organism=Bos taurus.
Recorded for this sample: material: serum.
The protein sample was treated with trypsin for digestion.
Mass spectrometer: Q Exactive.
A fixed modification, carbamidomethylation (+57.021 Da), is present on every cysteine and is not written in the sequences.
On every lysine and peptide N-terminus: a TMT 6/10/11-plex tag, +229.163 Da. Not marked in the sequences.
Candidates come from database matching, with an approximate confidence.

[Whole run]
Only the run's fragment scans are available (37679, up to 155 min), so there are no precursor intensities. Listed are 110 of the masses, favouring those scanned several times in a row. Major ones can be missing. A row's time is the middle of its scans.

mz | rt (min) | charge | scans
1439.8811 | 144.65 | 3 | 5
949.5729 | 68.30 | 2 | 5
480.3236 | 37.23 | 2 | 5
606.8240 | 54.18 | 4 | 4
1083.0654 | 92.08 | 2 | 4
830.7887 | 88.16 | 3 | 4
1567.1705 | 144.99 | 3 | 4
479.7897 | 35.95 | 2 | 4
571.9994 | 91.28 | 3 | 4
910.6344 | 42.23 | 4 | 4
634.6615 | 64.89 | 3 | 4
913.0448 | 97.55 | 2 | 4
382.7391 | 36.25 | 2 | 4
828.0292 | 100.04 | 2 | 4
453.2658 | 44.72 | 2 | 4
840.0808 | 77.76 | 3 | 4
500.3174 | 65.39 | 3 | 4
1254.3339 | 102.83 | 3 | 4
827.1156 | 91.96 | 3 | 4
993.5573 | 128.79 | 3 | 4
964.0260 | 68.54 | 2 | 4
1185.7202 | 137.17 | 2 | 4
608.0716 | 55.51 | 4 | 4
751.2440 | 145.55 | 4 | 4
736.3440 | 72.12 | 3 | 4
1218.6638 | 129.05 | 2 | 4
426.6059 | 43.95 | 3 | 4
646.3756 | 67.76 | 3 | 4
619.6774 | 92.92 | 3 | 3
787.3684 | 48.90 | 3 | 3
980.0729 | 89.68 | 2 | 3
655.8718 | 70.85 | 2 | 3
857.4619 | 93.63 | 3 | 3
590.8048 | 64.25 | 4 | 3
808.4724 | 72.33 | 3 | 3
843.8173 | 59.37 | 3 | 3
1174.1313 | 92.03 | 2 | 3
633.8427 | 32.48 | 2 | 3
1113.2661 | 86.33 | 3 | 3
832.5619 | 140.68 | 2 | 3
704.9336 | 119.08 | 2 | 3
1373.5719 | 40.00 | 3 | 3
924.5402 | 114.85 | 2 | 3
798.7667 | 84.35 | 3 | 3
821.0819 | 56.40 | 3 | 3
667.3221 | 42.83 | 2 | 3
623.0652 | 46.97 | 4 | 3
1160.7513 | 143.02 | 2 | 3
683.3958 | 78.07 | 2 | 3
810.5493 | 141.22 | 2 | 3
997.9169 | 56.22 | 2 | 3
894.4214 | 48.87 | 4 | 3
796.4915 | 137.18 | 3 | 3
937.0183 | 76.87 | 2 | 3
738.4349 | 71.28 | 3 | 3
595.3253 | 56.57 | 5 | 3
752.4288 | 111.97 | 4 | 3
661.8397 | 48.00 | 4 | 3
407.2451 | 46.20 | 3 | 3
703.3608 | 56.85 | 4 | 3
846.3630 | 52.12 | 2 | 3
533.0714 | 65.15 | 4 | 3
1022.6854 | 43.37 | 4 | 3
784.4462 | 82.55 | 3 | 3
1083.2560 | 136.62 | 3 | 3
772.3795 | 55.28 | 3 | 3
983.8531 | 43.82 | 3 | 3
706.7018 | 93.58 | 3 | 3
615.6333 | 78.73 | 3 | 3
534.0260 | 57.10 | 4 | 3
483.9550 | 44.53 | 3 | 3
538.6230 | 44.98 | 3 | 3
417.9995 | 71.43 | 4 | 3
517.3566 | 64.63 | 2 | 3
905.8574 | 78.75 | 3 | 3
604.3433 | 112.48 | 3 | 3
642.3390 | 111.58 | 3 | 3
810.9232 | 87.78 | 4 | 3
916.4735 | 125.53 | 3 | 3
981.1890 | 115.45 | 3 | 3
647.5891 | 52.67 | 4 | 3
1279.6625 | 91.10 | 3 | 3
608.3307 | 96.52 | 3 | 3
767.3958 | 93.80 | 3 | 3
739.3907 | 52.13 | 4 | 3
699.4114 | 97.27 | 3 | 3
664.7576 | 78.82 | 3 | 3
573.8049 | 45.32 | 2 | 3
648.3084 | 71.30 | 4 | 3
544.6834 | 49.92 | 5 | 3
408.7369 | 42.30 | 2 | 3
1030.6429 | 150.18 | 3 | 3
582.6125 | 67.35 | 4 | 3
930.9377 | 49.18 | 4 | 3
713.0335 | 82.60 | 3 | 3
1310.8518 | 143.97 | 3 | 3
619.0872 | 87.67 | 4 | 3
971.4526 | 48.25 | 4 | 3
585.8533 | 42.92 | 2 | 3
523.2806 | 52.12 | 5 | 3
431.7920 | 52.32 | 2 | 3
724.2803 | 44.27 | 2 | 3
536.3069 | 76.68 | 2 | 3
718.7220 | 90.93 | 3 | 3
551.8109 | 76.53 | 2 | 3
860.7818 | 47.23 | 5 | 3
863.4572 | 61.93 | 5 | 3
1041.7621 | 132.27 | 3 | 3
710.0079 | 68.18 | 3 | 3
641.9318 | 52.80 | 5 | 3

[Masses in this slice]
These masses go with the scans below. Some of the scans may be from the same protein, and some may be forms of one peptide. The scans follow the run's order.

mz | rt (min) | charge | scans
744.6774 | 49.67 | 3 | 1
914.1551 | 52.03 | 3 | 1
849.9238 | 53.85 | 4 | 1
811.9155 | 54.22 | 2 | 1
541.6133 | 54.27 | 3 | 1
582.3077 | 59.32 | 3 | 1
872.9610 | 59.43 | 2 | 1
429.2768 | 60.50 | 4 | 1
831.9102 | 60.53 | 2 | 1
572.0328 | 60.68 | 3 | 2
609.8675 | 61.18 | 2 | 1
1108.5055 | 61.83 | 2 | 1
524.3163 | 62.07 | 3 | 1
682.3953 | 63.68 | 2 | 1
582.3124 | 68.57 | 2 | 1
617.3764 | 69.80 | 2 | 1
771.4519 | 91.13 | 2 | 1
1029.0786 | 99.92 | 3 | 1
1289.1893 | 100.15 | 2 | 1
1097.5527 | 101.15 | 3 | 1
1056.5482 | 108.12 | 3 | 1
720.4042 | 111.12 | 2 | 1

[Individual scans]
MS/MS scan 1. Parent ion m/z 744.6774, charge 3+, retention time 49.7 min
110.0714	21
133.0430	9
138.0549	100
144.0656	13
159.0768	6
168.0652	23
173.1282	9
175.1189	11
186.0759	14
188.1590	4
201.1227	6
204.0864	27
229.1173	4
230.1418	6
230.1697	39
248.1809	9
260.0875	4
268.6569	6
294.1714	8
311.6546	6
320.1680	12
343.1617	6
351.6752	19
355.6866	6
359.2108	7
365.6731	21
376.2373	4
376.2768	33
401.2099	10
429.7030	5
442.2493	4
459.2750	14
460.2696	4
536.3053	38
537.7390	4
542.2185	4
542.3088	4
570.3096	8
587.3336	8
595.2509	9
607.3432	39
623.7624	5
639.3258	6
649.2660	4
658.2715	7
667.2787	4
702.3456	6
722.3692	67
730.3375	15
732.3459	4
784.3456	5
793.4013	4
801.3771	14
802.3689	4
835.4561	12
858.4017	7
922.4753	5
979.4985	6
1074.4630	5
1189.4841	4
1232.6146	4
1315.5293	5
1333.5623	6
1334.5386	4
What it could be: {"EM(+15.99)QCAGTDDGSIDACK": 0.90}
Source protein: Complement factor I (CFI, A0A3Q1MIF4)
Fragment ions: 376.28 is y1; 536.31 is y2; 268.66 is y2²⁺; 607.34 is y3; 722.37 is y4; 835.46 is y5; 922.48 is y6; 979.50 is y7; 359.21 is b1; 442.25 is b2-CH4SO; 570.31 is b3-CH4SO; 730.34 is b4-CH4SO; 801.38 is b5-CH4SO; 858.40 is b6-CH4SO; 260.09 is int(DGS); 133.04 is Imm-C(cam); 230.17 is cleaved tag

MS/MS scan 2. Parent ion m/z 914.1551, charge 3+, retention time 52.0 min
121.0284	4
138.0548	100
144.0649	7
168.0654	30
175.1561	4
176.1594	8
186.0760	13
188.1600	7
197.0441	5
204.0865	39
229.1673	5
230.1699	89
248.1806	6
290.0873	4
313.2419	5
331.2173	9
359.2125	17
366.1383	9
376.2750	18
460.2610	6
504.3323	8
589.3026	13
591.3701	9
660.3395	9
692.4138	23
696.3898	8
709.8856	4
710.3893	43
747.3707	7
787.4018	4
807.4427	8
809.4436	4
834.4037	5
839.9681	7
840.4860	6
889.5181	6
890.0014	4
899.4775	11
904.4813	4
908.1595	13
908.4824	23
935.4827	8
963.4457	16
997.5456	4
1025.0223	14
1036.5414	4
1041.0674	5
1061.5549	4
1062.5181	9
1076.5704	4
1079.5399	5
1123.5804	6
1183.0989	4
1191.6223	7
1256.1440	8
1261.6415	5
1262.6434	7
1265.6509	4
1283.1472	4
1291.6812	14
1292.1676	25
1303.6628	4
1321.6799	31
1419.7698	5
What it could be: {"ETEASSEVKPTSTQDTSQK": 0.99}
Source protein: Complement factor I (CFI, A0A3Q1MIF4)
Fragment ions: 376.28 is y1; 504.33 is y2; 591.37 is y3; 692.41 is y4; 807.44 is y5; 1036.54 is y7; 1123.58 is y8; 1321.68 is y10; 839.97 is y11²⁺; 997.55 is y14²⁺; 1041.07 is y15²⁺; 1076.57 is y16²⁺; 1191.62 is y18²⁺; 359.21 is b1; 460.26 is b2; 589.30 is b3; 660.34 is b4; 747.37 is b5; 834.40 is b6; 963.45 is b7; 1062.52 is b8; 1419.77 is b9; 710.39 is b9²⁺; 809.44 is b11²⁺; 1025.02 is b15²⁺; 1183.10 is b18²⁺; 1303.66 is y10-H2O; 331.22 is a1; 908.16 is precursor-H2O³⁺; 908.48 is precursor-NH3³⁺; 230.17 is cleaved tag

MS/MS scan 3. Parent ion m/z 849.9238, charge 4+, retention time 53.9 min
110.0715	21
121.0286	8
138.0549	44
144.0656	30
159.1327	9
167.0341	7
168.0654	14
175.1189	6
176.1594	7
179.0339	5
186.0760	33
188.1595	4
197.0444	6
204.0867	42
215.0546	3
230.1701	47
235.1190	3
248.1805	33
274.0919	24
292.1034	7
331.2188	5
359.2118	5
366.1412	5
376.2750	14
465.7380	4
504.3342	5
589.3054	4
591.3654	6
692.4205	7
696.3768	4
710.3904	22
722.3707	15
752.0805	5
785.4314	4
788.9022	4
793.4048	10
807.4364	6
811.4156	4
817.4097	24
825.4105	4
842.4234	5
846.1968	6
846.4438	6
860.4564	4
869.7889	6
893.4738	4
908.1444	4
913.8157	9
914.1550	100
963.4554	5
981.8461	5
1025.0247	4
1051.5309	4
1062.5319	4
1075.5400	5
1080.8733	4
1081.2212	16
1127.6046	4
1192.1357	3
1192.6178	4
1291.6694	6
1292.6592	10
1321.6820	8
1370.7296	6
What it could be: {"ETEASSEVKPTSTQDTSQK plus O-linked sugar of composition HexNAc1Hex1NeuAc1 (+656.228 Da), site not determined": 0.90}
Source protein: Complement factor I (CFI, A0A3Q1MIF4)
Fragment ions: 376.28 is y1; 504.33 is y2; 591.37 is y3; 692.42 is y4; 807.44 is y5; 1321.68 is y10; 359.21 is b1; 589.31 is b3; 963.46 is b7; 1062.53 is b8; 710.39 is b9²⁺; 1025.02 is b15²⁺; 1075.54 is b16²⁺; 331.22 is a1; 138.05 is HexNAc fragment; 144.07 is HexNAc fragment; 168.07 is HexNAc-2H2O; 186.08 is HexNAc-H2O; 204.09 is HexNAc; 274.09 is NeuAc-H2O; 292.10 is NeuAc; 366.14 is HexHexNAc; 914.16 is Y0³⁺; 981.85 is Y1³⁺; 1370.73 is Y0²⁺; 230.17 is cleaved tag

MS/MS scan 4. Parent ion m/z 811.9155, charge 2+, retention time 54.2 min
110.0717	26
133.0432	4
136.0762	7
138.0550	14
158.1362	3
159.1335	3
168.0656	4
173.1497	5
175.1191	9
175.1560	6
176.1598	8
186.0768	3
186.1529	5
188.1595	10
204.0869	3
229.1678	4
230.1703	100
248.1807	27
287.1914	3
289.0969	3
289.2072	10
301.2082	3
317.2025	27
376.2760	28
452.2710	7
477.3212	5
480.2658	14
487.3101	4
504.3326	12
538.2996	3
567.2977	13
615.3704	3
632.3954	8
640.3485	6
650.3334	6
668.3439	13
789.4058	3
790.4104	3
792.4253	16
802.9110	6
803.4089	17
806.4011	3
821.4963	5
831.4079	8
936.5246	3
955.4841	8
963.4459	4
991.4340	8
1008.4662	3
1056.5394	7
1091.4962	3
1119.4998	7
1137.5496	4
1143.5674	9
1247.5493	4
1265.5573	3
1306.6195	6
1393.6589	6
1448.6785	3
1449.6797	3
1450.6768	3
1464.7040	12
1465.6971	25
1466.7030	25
What it could be: {"SYSTYCQQK": 0.99}
Source protein: Complement factor I (CFI, A0A3Q1MIF4)
Fragment ions: 376.28 is y1; 504.33 is y2; 632.40 is y3; 792.43 is y4; 955.48 is y5; 1056.54 is y6; 1143.57 is y7; 1306.62 is y8; 317.20 is b1; 480.27 is b2; 567.30 is b3; 668.34 is b4; 831.41 is b5; 991.43 is b6; 1119.50 is b7; 1247.55 is b8; 487.31 is y2-NH3; 615.37 is y3-NH3; 650.33 is b4-H2O; 289.21 is a1; 452.27 is a2; 640.35 is a4; 963.45 is a6; 1091.50 is a7; 802.91 is precursor-H2O²⁺; 803.41 is precursor-NH3²⁺; 289.10 is int(CQ); 133.04 is Imm-C(cam); 136.08 is Imm-Y; 230.17 is cleaved tag

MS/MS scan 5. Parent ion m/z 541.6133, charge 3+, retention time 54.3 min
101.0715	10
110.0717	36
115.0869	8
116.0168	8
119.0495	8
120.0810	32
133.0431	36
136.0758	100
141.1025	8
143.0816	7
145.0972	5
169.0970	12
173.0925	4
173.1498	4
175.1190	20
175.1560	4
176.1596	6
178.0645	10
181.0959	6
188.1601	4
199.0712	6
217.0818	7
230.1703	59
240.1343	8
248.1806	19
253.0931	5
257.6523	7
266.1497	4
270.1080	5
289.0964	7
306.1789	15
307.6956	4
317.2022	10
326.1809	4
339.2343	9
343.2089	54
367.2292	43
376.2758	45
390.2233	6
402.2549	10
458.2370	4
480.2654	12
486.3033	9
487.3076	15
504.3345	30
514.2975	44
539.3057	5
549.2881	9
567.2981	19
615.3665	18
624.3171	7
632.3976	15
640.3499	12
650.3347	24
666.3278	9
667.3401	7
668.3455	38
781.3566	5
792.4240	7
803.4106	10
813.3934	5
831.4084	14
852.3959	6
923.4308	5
The same neutral mass as scan 4, in a different charge state and at about the same time. The peaks in common include that scan's b2, b3, b4, b5, y1, y2, y3 and y4.
What it could be: {"SYSTYCQQK": 0.99}
Source protein: Complement factor I (CFI, A0A3Q1MIF4)
Fragment ions: 376.28 is y1; 504.33 is y2; 632.40 is y3; 792.42 is y4; 317.20 is b1; 480.27 is b2; 567.30 is b3; 668.35 is b4; 831.41 is b5; 487.31 is y2-NH3; 615.37 is y3-NH3; 549.29 is b3-H2O; 650.33 is b4-H2O; 813.39 is b5-H2O; 539.31 is a3; 640.35 is a4; 803.41 is a5; 101.07 is Imm-Q; 133.04 is Imm-C(cam); 136.08 is Imm-Y; 230.17 is cleaved tag

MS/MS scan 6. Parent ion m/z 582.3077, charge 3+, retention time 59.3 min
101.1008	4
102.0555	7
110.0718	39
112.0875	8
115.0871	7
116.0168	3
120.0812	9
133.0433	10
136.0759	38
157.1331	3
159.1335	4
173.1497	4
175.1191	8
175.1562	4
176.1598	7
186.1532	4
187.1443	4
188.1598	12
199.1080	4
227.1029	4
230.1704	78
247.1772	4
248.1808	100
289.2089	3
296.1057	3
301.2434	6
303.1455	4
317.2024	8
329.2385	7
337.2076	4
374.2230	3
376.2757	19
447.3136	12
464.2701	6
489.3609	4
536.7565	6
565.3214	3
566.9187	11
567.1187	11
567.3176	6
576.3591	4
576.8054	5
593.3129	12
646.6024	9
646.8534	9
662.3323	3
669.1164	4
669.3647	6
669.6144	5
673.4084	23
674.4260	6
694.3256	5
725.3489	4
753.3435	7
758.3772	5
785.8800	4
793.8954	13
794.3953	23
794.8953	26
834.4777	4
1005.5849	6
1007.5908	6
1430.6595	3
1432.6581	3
What it could be: {"SFECYRPEAK": 0.99}
Source protein: Complement factor I (CFI, A0A3Q1MIF4)
Fragment ions: 376.28 is y1; 447.31 is y2; 576.36 is y3; 673.41 is y4; 337.21 is y4²⁺; 576.81 is y7²⁺; 317.20 is b1; 464.27 is b2; 593.31 is b3; 753.34 is b4; 536.76 is b6²⁺; 289.21 is a1; 565.32 is a3; 725.35 is a4; 102.06 is Imm-E; 112.09 is Imm-R-NH3; 120.08 is Imm-F; 133.04 is Imm-C(cam); 136.08 is Imm-Y; 230.17 is cleaved tag

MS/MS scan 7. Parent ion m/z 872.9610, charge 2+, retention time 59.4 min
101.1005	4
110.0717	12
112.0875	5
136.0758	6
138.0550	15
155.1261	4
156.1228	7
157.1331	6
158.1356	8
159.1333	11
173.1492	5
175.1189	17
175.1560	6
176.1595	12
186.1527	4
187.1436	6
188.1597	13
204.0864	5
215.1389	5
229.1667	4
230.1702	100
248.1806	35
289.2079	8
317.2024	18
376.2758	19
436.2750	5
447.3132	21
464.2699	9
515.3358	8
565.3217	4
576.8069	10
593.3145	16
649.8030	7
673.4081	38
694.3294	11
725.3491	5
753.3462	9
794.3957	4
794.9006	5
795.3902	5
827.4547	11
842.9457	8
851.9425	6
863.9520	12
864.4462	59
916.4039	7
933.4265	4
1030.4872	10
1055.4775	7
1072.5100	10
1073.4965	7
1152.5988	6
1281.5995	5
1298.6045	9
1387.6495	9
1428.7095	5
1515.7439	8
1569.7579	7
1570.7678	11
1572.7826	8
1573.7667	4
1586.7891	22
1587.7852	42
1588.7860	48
The same neutral mass as scan 6, at another charge and at about the same time. Recurring here: that scan's b1, b2, b3, b4, y1, y2, y4 and y7²⁺.
What it could be: {"SFECYRPEAK": 0.99}
Source protein: Complement factor I (CFI, A0A3Q1MIF4)
Fragment ions: 376.28 is y1; 447.31 is y2; 673.41 is y4; 1152.60 is y7; 576.81 is y7²⁺; 1428.71 is y9; 317.20 is b1; 464.27 is b2; 593.31 is b3; 753.35 is b4; 916.40 is b5; 1072.51 is b6; 1298.60 is b8; 649.80 is b8²⁺; 1055.48 is b6-NH3; 289.21 is a1; 436.28 is a2; 565.32 is a3; 725.35 is a4; 863.95 is precursor-H2O²⁺; 864.45 is precursor-NH3²⁺; 112.09 is Imm-R-NH3; 136.08 is Imm-Y; 230.17 is cleaved tag

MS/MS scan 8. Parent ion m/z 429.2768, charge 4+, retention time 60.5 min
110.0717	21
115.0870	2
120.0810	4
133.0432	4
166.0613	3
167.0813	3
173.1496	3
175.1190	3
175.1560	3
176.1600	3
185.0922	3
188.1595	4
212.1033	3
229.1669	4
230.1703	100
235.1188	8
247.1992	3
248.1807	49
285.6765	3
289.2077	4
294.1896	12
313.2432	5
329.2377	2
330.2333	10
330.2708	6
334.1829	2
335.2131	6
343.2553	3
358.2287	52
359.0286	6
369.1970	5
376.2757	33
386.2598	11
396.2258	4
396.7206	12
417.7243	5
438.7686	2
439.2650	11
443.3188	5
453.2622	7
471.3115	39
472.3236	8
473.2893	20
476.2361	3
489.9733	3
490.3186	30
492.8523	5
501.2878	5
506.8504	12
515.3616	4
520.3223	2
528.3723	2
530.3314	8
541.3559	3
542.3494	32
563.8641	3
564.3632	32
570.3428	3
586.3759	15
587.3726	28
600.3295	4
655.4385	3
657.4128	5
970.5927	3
What it could be: {"QLALKDPNK": 0.99}
Source protein: Serpin A3-4 (SERPINA3-4, A2I7N0) (or a close relative)
Fragment ions: 376.28 is y1; 490.32 is y2; 587.37 is y3; 294.19 is y3²⁺; 530.33 is y5²⁺; 358.23 is b1; 471.31 is b2; 542.35 is b3; 655.44 is b4; 506.85 is b5²⁺; 564.36 is b6²⁺; 473.29 is y2-NH3; 570.34 is y3-NH3; 285.68 is y3-NH3²⁺; 330.23 is a1; 443.32 is a2; 212.10 is int(PN); 586.38 is int(LKD); 657.41 is int(ALKD); 230.17 is cleaved tag

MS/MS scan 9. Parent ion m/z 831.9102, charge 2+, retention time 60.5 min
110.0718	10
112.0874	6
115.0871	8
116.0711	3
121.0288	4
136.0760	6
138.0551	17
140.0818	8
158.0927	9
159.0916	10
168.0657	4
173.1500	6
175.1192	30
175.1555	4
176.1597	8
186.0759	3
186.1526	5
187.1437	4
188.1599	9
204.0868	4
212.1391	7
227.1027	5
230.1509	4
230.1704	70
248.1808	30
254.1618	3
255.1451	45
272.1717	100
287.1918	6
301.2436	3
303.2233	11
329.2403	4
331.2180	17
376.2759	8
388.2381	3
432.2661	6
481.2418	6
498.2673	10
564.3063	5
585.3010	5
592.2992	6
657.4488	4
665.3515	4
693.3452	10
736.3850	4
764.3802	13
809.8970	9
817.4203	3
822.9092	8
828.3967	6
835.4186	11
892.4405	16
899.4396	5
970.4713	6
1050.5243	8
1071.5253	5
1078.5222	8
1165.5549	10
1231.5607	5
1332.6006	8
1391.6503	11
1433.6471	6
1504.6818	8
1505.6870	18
What it could be: {"TTCTAAGWSPEPR": 0.99}
Source protein: Coagulation factor XIII B chain (F13B, Q2TBQ1)
Fragment ions: 175.12 is y1; 272.17 is y2; 498.27 is y4; 585.30 is y5; 828.40 is y7; 899.44 is y8; 970.47 is y9; 1071.53 is y10; 1231.56 is y11; 1332.60 is y12; 331.22 is b1; 432.27 is b2; 592.30 is b3; 693.35 is b4; 764.38 is b5; 835.42 is b6; 892.44 is b7; 1078.52 is b8; 1165.55 is b9; 1391.65 is b11; 158.09 is y1-NH3; 254.16 is y2-H2O; 255.15 is y2-NH3; 481.24 is y4-NH3; 303.22 is a1; 564.31 is a3; 665.35 is a4; 736.39 is a5; 1050.52 is a8; 822.91 is precursor-H2O²⁺; 227.10 is int(PE); 112.09 is Imm-R-NH3; 159.09 is Imm-W; 230.17 is cleaved tag

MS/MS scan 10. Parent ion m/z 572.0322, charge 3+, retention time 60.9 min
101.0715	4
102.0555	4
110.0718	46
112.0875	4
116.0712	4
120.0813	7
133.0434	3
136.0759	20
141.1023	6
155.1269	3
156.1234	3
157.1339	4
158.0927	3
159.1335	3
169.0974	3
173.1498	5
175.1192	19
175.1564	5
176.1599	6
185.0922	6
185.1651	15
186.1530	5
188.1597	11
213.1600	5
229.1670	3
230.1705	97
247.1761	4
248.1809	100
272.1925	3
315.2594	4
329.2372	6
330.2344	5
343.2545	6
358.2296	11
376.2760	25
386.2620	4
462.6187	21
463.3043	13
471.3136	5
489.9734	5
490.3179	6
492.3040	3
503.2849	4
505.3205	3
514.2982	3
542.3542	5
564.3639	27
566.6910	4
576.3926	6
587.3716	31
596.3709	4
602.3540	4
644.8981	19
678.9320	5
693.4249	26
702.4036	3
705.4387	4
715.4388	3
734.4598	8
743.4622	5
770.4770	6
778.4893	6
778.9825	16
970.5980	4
The same neutral mass as scan 8, at another charge and at about the same time. Shared peaks include scan 8's b1, b2, b3, b6²⁺, y1, y2 and y3.
What it could be: {"QLALKDPNK": 0.99}
Source protein: Serpin A3-4 (SERPINA3-4, A2I7N0) (or a close relative)
Fragment ions: 376.28 is y1; 490.32 is y2; 587.37 is y3; 702.40 is y4; 678.93 is y8²⁺; 358.23 is b1; 471.31 is b2; 542.35 is b3; 564.36 is b6²⁺; 330.23 is a1; 101.07 is Imm-Q; 230.17 is cleaved tag

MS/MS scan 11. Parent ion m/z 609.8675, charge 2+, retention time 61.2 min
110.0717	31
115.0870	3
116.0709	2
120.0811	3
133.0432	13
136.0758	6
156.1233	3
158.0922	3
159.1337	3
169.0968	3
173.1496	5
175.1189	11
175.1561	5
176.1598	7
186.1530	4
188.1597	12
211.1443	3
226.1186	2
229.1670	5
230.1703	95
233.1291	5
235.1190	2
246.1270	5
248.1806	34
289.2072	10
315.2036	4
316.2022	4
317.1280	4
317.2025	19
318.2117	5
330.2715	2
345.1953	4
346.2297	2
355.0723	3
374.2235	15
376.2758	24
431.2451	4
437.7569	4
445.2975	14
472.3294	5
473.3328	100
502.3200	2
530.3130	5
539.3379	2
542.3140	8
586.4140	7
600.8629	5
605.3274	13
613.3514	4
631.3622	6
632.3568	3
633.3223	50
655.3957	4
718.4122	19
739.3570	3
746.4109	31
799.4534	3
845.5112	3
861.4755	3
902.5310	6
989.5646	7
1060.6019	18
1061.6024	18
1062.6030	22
What it could be: {"SGVCIPK": 0.95}
Source protein: Complement factor I (CFI, A0A3Q1MIF4)
Fragment ions: 376.28 is y1; 473.33 is y2; 586.41 is y3; 845.51 is y5; 902.53 is y6; 317.20 is b1; 374.22 is b2; 633.32 is b4; 746.41 is b5; 289.21 is a1; 346.23 is a2; 445.30 is a3; 605.33 is a4; 718.41 is a5; 600.86 is precursor-H2O²⁺; 317.13 is int(GVC); 133.04 is Imm-C(cam); 230.17 is cleaved tag

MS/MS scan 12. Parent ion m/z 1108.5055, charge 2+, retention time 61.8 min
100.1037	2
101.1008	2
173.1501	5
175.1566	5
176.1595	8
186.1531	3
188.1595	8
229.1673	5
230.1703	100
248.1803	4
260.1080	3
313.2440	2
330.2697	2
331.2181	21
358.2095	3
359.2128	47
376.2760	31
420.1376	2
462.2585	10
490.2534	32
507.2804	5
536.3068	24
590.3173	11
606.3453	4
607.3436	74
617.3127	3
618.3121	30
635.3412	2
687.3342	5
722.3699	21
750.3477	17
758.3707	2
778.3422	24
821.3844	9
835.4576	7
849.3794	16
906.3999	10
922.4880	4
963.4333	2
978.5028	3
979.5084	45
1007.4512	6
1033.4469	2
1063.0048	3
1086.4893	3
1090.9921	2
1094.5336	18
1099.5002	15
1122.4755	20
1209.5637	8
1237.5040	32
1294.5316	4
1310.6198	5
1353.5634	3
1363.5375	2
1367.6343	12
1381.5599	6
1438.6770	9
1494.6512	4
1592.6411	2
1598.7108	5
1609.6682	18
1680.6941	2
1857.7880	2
Compared with scan 1, the neutral mass is about 16.01 Da lighter. The peaks in common include scan 1's b1, y1, y2, y3, y4, y5, y6 and y7.
What it could be: {"EMQCAGTDDGSIDACK": 0.99}
Source protein: Complement factor I (CFI, A0A3Q1MIF4)
Fragment ions: 376.28 is y1; 536.31 is y2; 607.34 is y3; 722.37 is y4; 835.46 is y5; 922.49 is y6; 979.51 is y7; 1094.53 is y8; 1209.56 is y9; 1310.62 is y10; 1367.63 is y11; 1438.68 is y12; 1598.71 is y13; 1857.79 is y15; 359.21 is b1; 490.25 is b2; 618.31 is b3; 778.34 is b4; 849.38 is b5; 906.40 is b6; 1007.45 is b7; 1122.48 is b8; 1237.50 is b9; 1294.53 is b10; 1381.56 is b11; 1494.65 is b12; 1609.67 is b13; 1680.69 is b14; 1363.54 is b11-H2O; 1592.64 is b13-NH3; 331.22 is a1; 462.26 is a2; 590.32 is a3; 750.35 is a4; 821.38 is a5; 1353.56 is a11; 1099.50 is precursor-H2O²⁺; 260.11 is int(MQ); 420.14 is int(MQC); 230.17 is cleaved tag

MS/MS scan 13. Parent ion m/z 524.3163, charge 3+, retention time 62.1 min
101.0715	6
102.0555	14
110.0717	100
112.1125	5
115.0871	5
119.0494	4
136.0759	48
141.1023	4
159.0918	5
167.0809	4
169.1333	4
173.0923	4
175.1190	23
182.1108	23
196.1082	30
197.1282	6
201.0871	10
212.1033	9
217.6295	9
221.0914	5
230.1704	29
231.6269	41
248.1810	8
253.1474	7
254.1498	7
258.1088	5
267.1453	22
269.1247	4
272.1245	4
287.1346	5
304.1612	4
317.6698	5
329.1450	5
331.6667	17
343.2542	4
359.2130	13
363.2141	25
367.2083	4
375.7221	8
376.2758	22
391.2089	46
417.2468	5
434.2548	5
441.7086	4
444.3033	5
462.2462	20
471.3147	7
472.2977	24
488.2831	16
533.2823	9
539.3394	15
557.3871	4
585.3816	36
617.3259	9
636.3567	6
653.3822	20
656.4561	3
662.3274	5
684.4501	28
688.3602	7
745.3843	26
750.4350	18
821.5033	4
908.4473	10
What it could be: {"EIIVHPNYK": 0.99}
Source protein: Plasma kallikrein (KLKB1, Q2KJ63)
Fragment ions: 376.28 is y1; 539.34 is y2; 653.38 is y3; 750.44 is y4; 375.72 is y4²⁺; 359.21 is b1; 472.30 is b2; 585.38 is b3; 684.45 is b4; 821.50 is b5; 636.36 is y3-NH3; 367.21 is y4-NH3²⁺; 444.30 is a2; 557.39 is a3; 656.46 is a4; 102.06 is Imm-E; 110.07 is Imm-H; 136.08 is Imm-Y; 230.17 is cleaved tag

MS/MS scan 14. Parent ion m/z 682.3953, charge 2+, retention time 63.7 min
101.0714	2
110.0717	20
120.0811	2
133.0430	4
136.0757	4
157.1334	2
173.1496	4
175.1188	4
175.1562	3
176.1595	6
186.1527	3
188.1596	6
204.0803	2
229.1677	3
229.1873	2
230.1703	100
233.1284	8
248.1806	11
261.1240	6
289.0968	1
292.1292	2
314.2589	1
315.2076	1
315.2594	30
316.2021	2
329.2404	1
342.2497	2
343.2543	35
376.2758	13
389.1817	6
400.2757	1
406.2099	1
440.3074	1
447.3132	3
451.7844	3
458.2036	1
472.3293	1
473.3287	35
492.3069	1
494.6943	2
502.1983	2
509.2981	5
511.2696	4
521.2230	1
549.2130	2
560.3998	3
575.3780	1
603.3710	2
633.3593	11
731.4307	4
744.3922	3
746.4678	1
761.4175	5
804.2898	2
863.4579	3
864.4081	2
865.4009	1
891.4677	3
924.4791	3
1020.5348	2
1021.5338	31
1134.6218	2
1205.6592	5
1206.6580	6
What it could be: {"LPYQCPK": 0.99}
Source protein: Complement factor I (CFI, A0A3Q1MIF4)
Fragment ions: 376.28 is y1; 473.33 is y2; 633.36 is y3; 761.42 is y4; 924.48 is y5; 1021.53 is y6; 511.27 is y6²⁺; 343.25 is b1; 440.31 is b2; 603.37 is b3; 731.43 is b4; 891.47 is b5; 744.39 is y4-NH3; 315.26 is a1; 575.38 is a3; 233.13 is int(PY-CO); 261.12 is int(PY); 289.10 is int(QC); 292.13 is int(YQ); 389.18 is int(PYQ); 549.21 is int(PYQC); 101.07 is Imm-Q; 133.04 is Imm-C(cam); 136.08 is Imm-Y; 230.17 is cleaved tag

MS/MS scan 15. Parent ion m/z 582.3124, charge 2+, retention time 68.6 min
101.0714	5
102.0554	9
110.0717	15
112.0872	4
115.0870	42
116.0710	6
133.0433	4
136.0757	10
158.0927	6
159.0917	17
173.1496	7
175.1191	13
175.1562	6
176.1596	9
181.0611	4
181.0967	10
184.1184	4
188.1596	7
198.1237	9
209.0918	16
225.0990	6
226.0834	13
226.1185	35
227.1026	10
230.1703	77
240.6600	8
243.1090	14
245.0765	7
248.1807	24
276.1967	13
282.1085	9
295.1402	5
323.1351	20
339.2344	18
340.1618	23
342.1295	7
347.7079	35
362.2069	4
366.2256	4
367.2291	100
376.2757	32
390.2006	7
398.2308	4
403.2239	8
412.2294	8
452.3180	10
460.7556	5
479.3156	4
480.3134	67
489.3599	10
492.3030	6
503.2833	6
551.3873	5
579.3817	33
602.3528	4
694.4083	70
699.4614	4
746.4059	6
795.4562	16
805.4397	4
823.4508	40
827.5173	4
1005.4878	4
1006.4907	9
What it could be: {"CIVSGWGR": 0.90}
Source protein: Complement factor I (CFI, A0A3Q1MIF4)
Fragment ions: 175.12 is y1; 390.20 is b1; 503.28 is b2; 602.35 is b3; 746.41 is b5; 158.09 is y1-NH3; 362.21 is a1; 112.09 is Imm-R-NH3; 133.04 is Imm-C(cam); 159.09 is Imm-W; 230.17 is cleaved tag

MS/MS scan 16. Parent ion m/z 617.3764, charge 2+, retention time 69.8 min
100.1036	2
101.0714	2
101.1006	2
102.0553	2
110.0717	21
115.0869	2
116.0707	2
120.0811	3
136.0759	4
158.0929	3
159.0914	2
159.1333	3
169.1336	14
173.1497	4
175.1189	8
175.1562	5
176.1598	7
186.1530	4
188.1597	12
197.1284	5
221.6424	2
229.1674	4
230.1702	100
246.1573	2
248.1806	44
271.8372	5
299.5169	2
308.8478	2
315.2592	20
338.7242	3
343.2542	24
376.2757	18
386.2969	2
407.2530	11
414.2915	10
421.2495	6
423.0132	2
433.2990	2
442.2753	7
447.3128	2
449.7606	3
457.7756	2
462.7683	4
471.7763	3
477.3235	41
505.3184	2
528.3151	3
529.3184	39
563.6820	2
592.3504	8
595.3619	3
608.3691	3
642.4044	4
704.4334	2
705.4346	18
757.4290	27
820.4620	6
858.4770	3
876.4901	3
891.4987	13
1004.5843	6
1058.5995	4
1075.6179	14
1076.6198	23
What it could be: {"LADLDTK": 0.99}
Source protein: Complement factor I (CFI, A0A3Q1MIF4)
Fragment ions: 376.28 is y1; 477.32 is y2; 592.35 is y3; 705.43 is y4; 820.46 is y5; 891.50 is y6; 343.25 is b1; 414.29 is b2; 529.32 is b3; 642.40 is b4; 757.43 is b5; 858.48 is b6; 315.26 is a1; 386.30 is a2; 608.37 is precursor-H2O²⁺; 230.17 is cleaved tag

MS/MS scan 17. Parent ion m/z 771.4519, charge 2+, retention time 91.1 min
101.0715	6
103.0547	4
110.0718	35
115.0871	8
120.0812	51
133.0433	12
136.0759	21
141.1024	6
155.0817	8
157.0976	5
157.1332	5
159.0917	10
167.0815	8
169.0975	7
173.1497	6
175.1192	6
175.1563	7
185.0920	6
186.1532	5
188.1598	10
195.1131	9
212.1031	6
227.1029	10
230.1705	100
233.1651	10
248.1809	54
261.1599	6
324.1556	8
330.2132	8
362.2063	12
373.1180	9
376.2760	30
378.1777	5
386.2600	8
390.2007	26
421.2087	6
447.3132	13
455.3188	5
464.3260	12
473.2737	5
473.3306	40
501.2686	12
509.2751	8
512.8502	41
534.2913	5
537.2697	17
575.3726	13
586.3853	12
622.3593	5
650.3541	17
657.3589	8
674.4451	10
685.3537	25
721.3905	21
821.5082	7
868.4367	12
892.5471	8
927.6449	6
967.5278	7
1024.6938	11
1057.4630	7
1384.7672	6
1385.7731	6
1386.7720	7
What it could be: {"CFLAFVQAK": 0.99}
Source protein: Tetranectin (CLEC3B, Q2KIS7)
Fragment ions: 376.28 is y1; 447.31 is y2; 575.37 is y3; 674.45 is y4; 821.51 is y5; 892.55 is y6; 390.20 is b1; 537.27 is b2; 650.35 is b3; 721.39 is b4; 967.53 is b6; 362.21 is a1; 509.28 is a2; 622.36 is a3; 101.07 is Imm-Q; 120.08 is Imm-F; 133.04 is Imm-C(cam); 230.17 is cleaved tag

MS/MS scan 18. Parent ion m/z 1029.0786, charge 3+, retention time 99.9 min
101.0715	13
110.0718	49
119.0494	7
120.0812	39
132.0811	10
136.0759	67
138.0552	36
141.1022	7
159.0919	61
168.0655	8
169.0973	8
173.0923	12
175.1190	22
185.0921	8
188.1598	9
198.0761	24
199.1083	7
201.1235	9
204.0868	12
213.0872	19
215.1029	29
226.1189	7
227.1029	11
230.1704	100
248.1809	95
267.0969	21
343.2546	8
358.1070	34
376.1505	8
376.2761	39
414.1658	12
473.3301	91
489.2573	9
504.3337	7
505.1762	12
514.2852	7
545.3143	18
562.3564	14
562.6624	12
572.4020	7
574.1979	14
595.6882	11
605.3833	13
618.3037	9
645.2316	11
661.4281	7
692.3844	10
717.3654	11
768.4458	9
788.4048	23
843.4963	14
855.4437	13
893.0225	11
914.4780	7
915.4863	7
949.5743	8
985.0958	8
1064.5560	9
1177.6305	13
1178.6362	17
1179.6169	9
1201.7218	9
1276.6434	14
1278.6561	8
What it could be: not identified

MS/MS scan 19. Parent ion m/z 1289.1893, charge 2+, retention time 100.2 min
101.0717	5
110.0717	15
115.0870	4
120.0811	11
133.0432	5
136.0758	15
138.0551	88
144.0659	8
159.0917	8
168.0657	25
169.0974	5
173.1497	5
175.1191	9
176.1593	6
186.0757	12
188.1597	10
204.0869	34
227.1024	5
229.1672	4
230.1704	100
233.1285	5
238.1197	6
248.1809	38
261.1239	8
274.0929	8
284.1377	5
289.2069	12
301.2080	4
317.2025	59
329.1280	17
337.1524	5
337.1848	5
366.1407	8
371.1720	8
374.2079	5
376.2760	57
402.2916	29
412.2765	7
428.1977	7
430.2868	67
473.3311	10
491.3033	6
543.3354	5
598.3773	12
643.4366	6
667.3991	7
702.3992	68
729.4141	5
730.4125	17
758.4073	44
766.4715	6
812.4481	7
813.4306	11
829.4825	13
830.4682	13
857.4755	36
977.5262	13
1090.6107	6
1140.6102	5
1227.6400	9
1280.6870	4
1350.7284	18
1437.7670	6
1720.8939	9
What it could be: {"SIPACVPWSPYLFQPNDK": 0.99}
Source protein: Complement factor I (CFI, A0A3Q1MIF4)
Fragment ions: 376.28 is y1; 491.30 is y2; 702.40 is y4; 977.53 is y6; 1090.61 is y7; 1350.73 is y9; 1437.77 is y10; 1720.89 is y12; 317.20 is b1; 430.29 is b2; 598.38 is b4; 758.41 is b5; 857.48 is b6; 1140.61 is b8; 1227.64 is b9; 812.45 is y5-H2O; 813.43 is y5-NH3; 412.28 is b2-H2O; 289.21 is a1; 402.29 is a2; 730.41 is a5; 829.48 is a6; 169.10 is int(PA); 233.13 is int(PY-CO); 261.12 is int(PY); 284.14 is int(PW); 329.13 is int(PAC); 371.17 is int(PWS); 374.21 is int(PYL); 428.20 is int(PACV); 101.07 is Imm-Q; 120.08 is Imm-F; 133.04 is Imm-C(cam); 136.08 is Imm-Y; 159.09 is Imm-W; 230.17 is cleaved tag

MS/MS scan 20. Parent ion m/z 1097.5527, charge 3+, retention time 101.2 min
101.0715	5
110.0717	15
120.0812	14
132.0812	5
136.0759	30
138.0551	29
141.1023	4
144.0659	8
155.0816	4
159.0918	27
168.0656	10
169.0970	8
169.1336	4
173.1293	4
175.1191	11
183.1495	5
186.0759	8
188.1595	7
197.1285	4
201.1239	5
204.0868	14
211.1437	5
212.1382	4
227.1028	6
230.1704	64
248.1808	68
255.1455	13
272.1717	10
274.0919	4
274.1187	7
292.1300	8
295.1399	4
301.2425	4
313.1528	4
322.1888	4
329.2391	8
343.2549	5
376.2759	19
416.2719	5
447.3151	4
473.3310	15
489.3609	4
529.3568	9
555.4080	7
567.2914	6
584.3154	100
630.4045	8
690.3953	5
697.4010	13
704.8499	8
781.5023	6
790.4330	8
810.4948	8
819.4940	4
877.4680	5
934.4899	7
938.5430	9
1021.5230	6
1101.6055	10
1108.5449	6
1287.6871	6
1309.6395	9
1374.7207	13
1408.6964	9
What it could be: {"VSITCSGSSSNIGTYTVGWYQQVPGSGLR": 0.90}
Source protein: Ig lamda chain variable region (A0A6B9SCG2)
Fragment ions: 175.12 is y1; 329.24 is b1; 416.27 is b2; 529.36 is b3; 630.40 is b4; 790.43 is b5; 877.47 is b6; 934.49 is b7; 1021.52 is b8; 1108.54 is b9; 1309.64 is b11; 301.24 is a1; 101.07 is Imm-Q; 136.08 is Imm-Y; 159.09 is Imm-W; 230.17 is cleaved tag

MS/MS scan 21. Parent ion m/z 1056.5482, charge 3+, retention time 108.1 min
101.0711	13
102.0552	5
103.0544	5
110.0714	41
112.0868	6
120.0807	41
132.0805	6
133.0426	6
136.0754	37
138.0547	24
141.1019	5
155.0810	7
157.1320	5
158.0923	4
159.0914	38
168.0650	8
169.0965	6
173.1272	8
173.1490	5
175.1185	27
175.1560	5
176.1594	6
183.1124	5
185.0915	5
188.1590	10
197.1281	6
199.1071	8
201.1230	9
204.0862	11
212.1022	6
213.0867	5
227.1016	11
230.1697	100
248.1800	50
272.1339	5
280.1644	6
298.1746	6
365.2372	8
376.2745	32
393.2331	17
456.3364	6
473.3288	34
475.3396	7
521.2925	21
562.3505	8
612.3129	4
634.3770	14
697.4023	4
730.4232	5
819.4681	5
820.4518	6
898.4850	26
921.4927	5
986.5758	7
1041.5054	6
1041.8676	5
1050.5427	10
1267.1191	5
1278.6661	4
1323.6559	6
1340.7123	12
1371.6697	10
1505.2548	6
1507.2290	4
What it could be: {"YQIWTSFTDWLRPGFQTVVHSVNR selected as M+1": 0.90}
Source protein: Complement factor I (CFI, A0A3Q1MIF4)
Fragment ions: 175.12 is y1; 612.31 is y5; 1340.71 is y12; 898.49 is y15²⁺; 1267.12 is y21²⁺; 393.23 is b1; 521.29 is b2; 634.38 is b3; 820.45 is b4; 921.49 is b5; 1371.67 is b9; 158.09 is y1-NH3; 272.13 is y2-NH3; 1323.66 is y12-NH3; 365.24 is a1; 1050.54 is precursor-NH3³⁺; 155.08 is int(PG); 173.13 is int(TV-CO); 183.11 is int(TV-H2O); 201.12 is int(TV); 101.07 is Imm-Q; 110.07 is Imm-H; 112.09 is Imm-R-NH3; 120.08 is Imm-F; 136.08 is Imm-Y; 159.09 is Imm-W; 230.17 is cleaved tag

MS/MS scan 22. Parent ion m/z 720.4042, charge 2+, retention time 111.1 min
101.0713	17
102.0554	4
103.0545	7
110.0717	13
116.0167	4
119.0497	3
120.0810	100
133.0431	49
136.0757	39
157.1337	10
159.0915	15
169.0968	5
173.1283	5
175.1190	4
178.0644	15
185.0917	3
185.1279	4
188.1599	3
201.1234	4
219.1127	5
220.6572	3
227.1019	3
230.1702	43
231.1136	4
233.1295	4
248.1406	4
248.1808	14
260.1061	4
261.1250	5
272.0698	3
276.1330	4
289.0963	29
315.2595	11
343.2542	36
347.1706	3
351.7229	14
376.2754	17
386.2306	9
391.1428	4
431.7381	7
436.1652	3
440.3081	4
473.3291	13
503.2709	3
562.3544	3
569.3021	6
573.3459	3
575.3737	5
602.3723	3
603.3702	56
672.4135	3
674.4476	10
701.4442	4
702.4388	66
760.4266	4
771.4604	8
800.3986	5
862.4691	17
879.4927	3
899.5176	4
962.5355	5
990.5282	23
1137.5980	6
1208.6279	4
What it could be: {"LPYVCQFAIV selected as M+1": 0.99}
Source protein: Tetranectin (CLEC3B, Q2KIS7)
Fragment ions: 343.25 is b1; 440.31 is b2; 603.37 is b3; 702.44 is b4; 862.47 is b5; 990.53 is b6; 1137.60 is b7; 1208.63 is b8; 315.26 is a1; 575.37 is a3; 674.45 is a4; 962.54 is a6; 157.13 is int(AI-CO); 185.13 is int(AI); 219.11 is int(FA); 233.13 is int(PY-CO); 248.14 is int(QF-CO); 260.11 is int(VC); 261.13 is int(PY); 276.13 is int(QF); 289.10 is int(CQ); 347.17 is int(QFA); 436.17 is int(CQF); 101.07 is Imm-Q; 120.08 is Imm-F; 133.04 is Imm-C(cam); 136.08 is Imm-Y; 230.17 is cleaved tag

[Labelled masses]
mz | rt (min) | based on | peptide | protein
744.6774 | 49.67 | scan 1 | EM(+15.99)QCAGTDDGSIDACK | CFI
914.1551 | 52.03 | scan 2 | ETEASSEVKPTSTQDTSQK | CFI
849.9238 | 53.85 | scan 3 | ETEASSEVKPTSTQDTSQK, carrying O-linked sugar of composition HexNAc1Hex1NeuAc1 (+656.228 Da) at an undetermined site | CFI
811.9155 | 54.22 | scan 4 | SYSTYCQQK | CFI
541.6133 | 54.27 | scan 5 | SYSTYCQQK | CFI
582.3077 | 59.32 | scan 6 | SFECYRPEAK | CFI
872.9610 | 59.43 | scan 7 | SFECYRPEAK | CFI
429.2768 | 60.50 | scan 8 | QLALKDPNK | SERPINA3-4 (or a close relative)
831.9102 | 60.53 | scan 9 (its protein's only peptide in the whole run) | TTCTAAGWSPEPR | F13B (rests on one peptide)
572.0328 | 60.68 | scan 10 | QLALKDPNK | SERPINA3-4 (or a close relative)
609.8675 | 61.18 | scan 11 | SGVCIPK | CFI
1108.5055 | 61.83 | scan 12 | EMQCAGTDDGSIDACK | CFI
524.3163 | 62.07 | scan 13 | EIIVHPNYK | KLKB1
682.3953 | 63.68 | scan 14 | LPYQCPK | CFI
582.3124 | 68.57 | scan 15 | CIVSGWGR | CFI
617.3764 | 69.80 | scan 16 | LADLDTK | CFI
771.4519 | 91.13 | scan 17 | CFLAFVQAK | CLEC3B
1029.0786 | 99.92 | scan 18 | not assigned | -
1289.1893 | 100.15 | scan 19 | SIPACVPWSPYLFQPNDK | CFI
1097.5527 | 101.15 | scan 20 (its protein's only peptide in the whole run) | VSITCSGSSSNIGTYTVGWYQQVPGSGLR | Ig lamda chain variable region (A0A6B9SCG2) (rests on one peptide)
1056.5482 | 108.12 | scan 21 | YQIWTSFTDWLRPGFQTVVHSVNR selected as M+1 | CFI
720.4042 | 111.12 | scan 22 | LPYVCQFAIV selected as M+1 | CLEC3B

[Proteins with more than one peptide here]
- Scans 1, 2, 3, 4, 5, 6, 7, 11, 12, 14, 15, 16, 19 and 21: 10 peptides of Complement factor I (CFI, A0A3Q1MIF4). These scans cover residues 47-65, 102-108, 120-138, 170-176, 303-309, 426-449, 484-509 and 542-557 of its 618 residues.
- Scans 17 and 22: 2 peptides of Tetranectin (CLEC3B, Q2KIS7). These scans cover residues 81-89 and 193-202 of its 202 residues.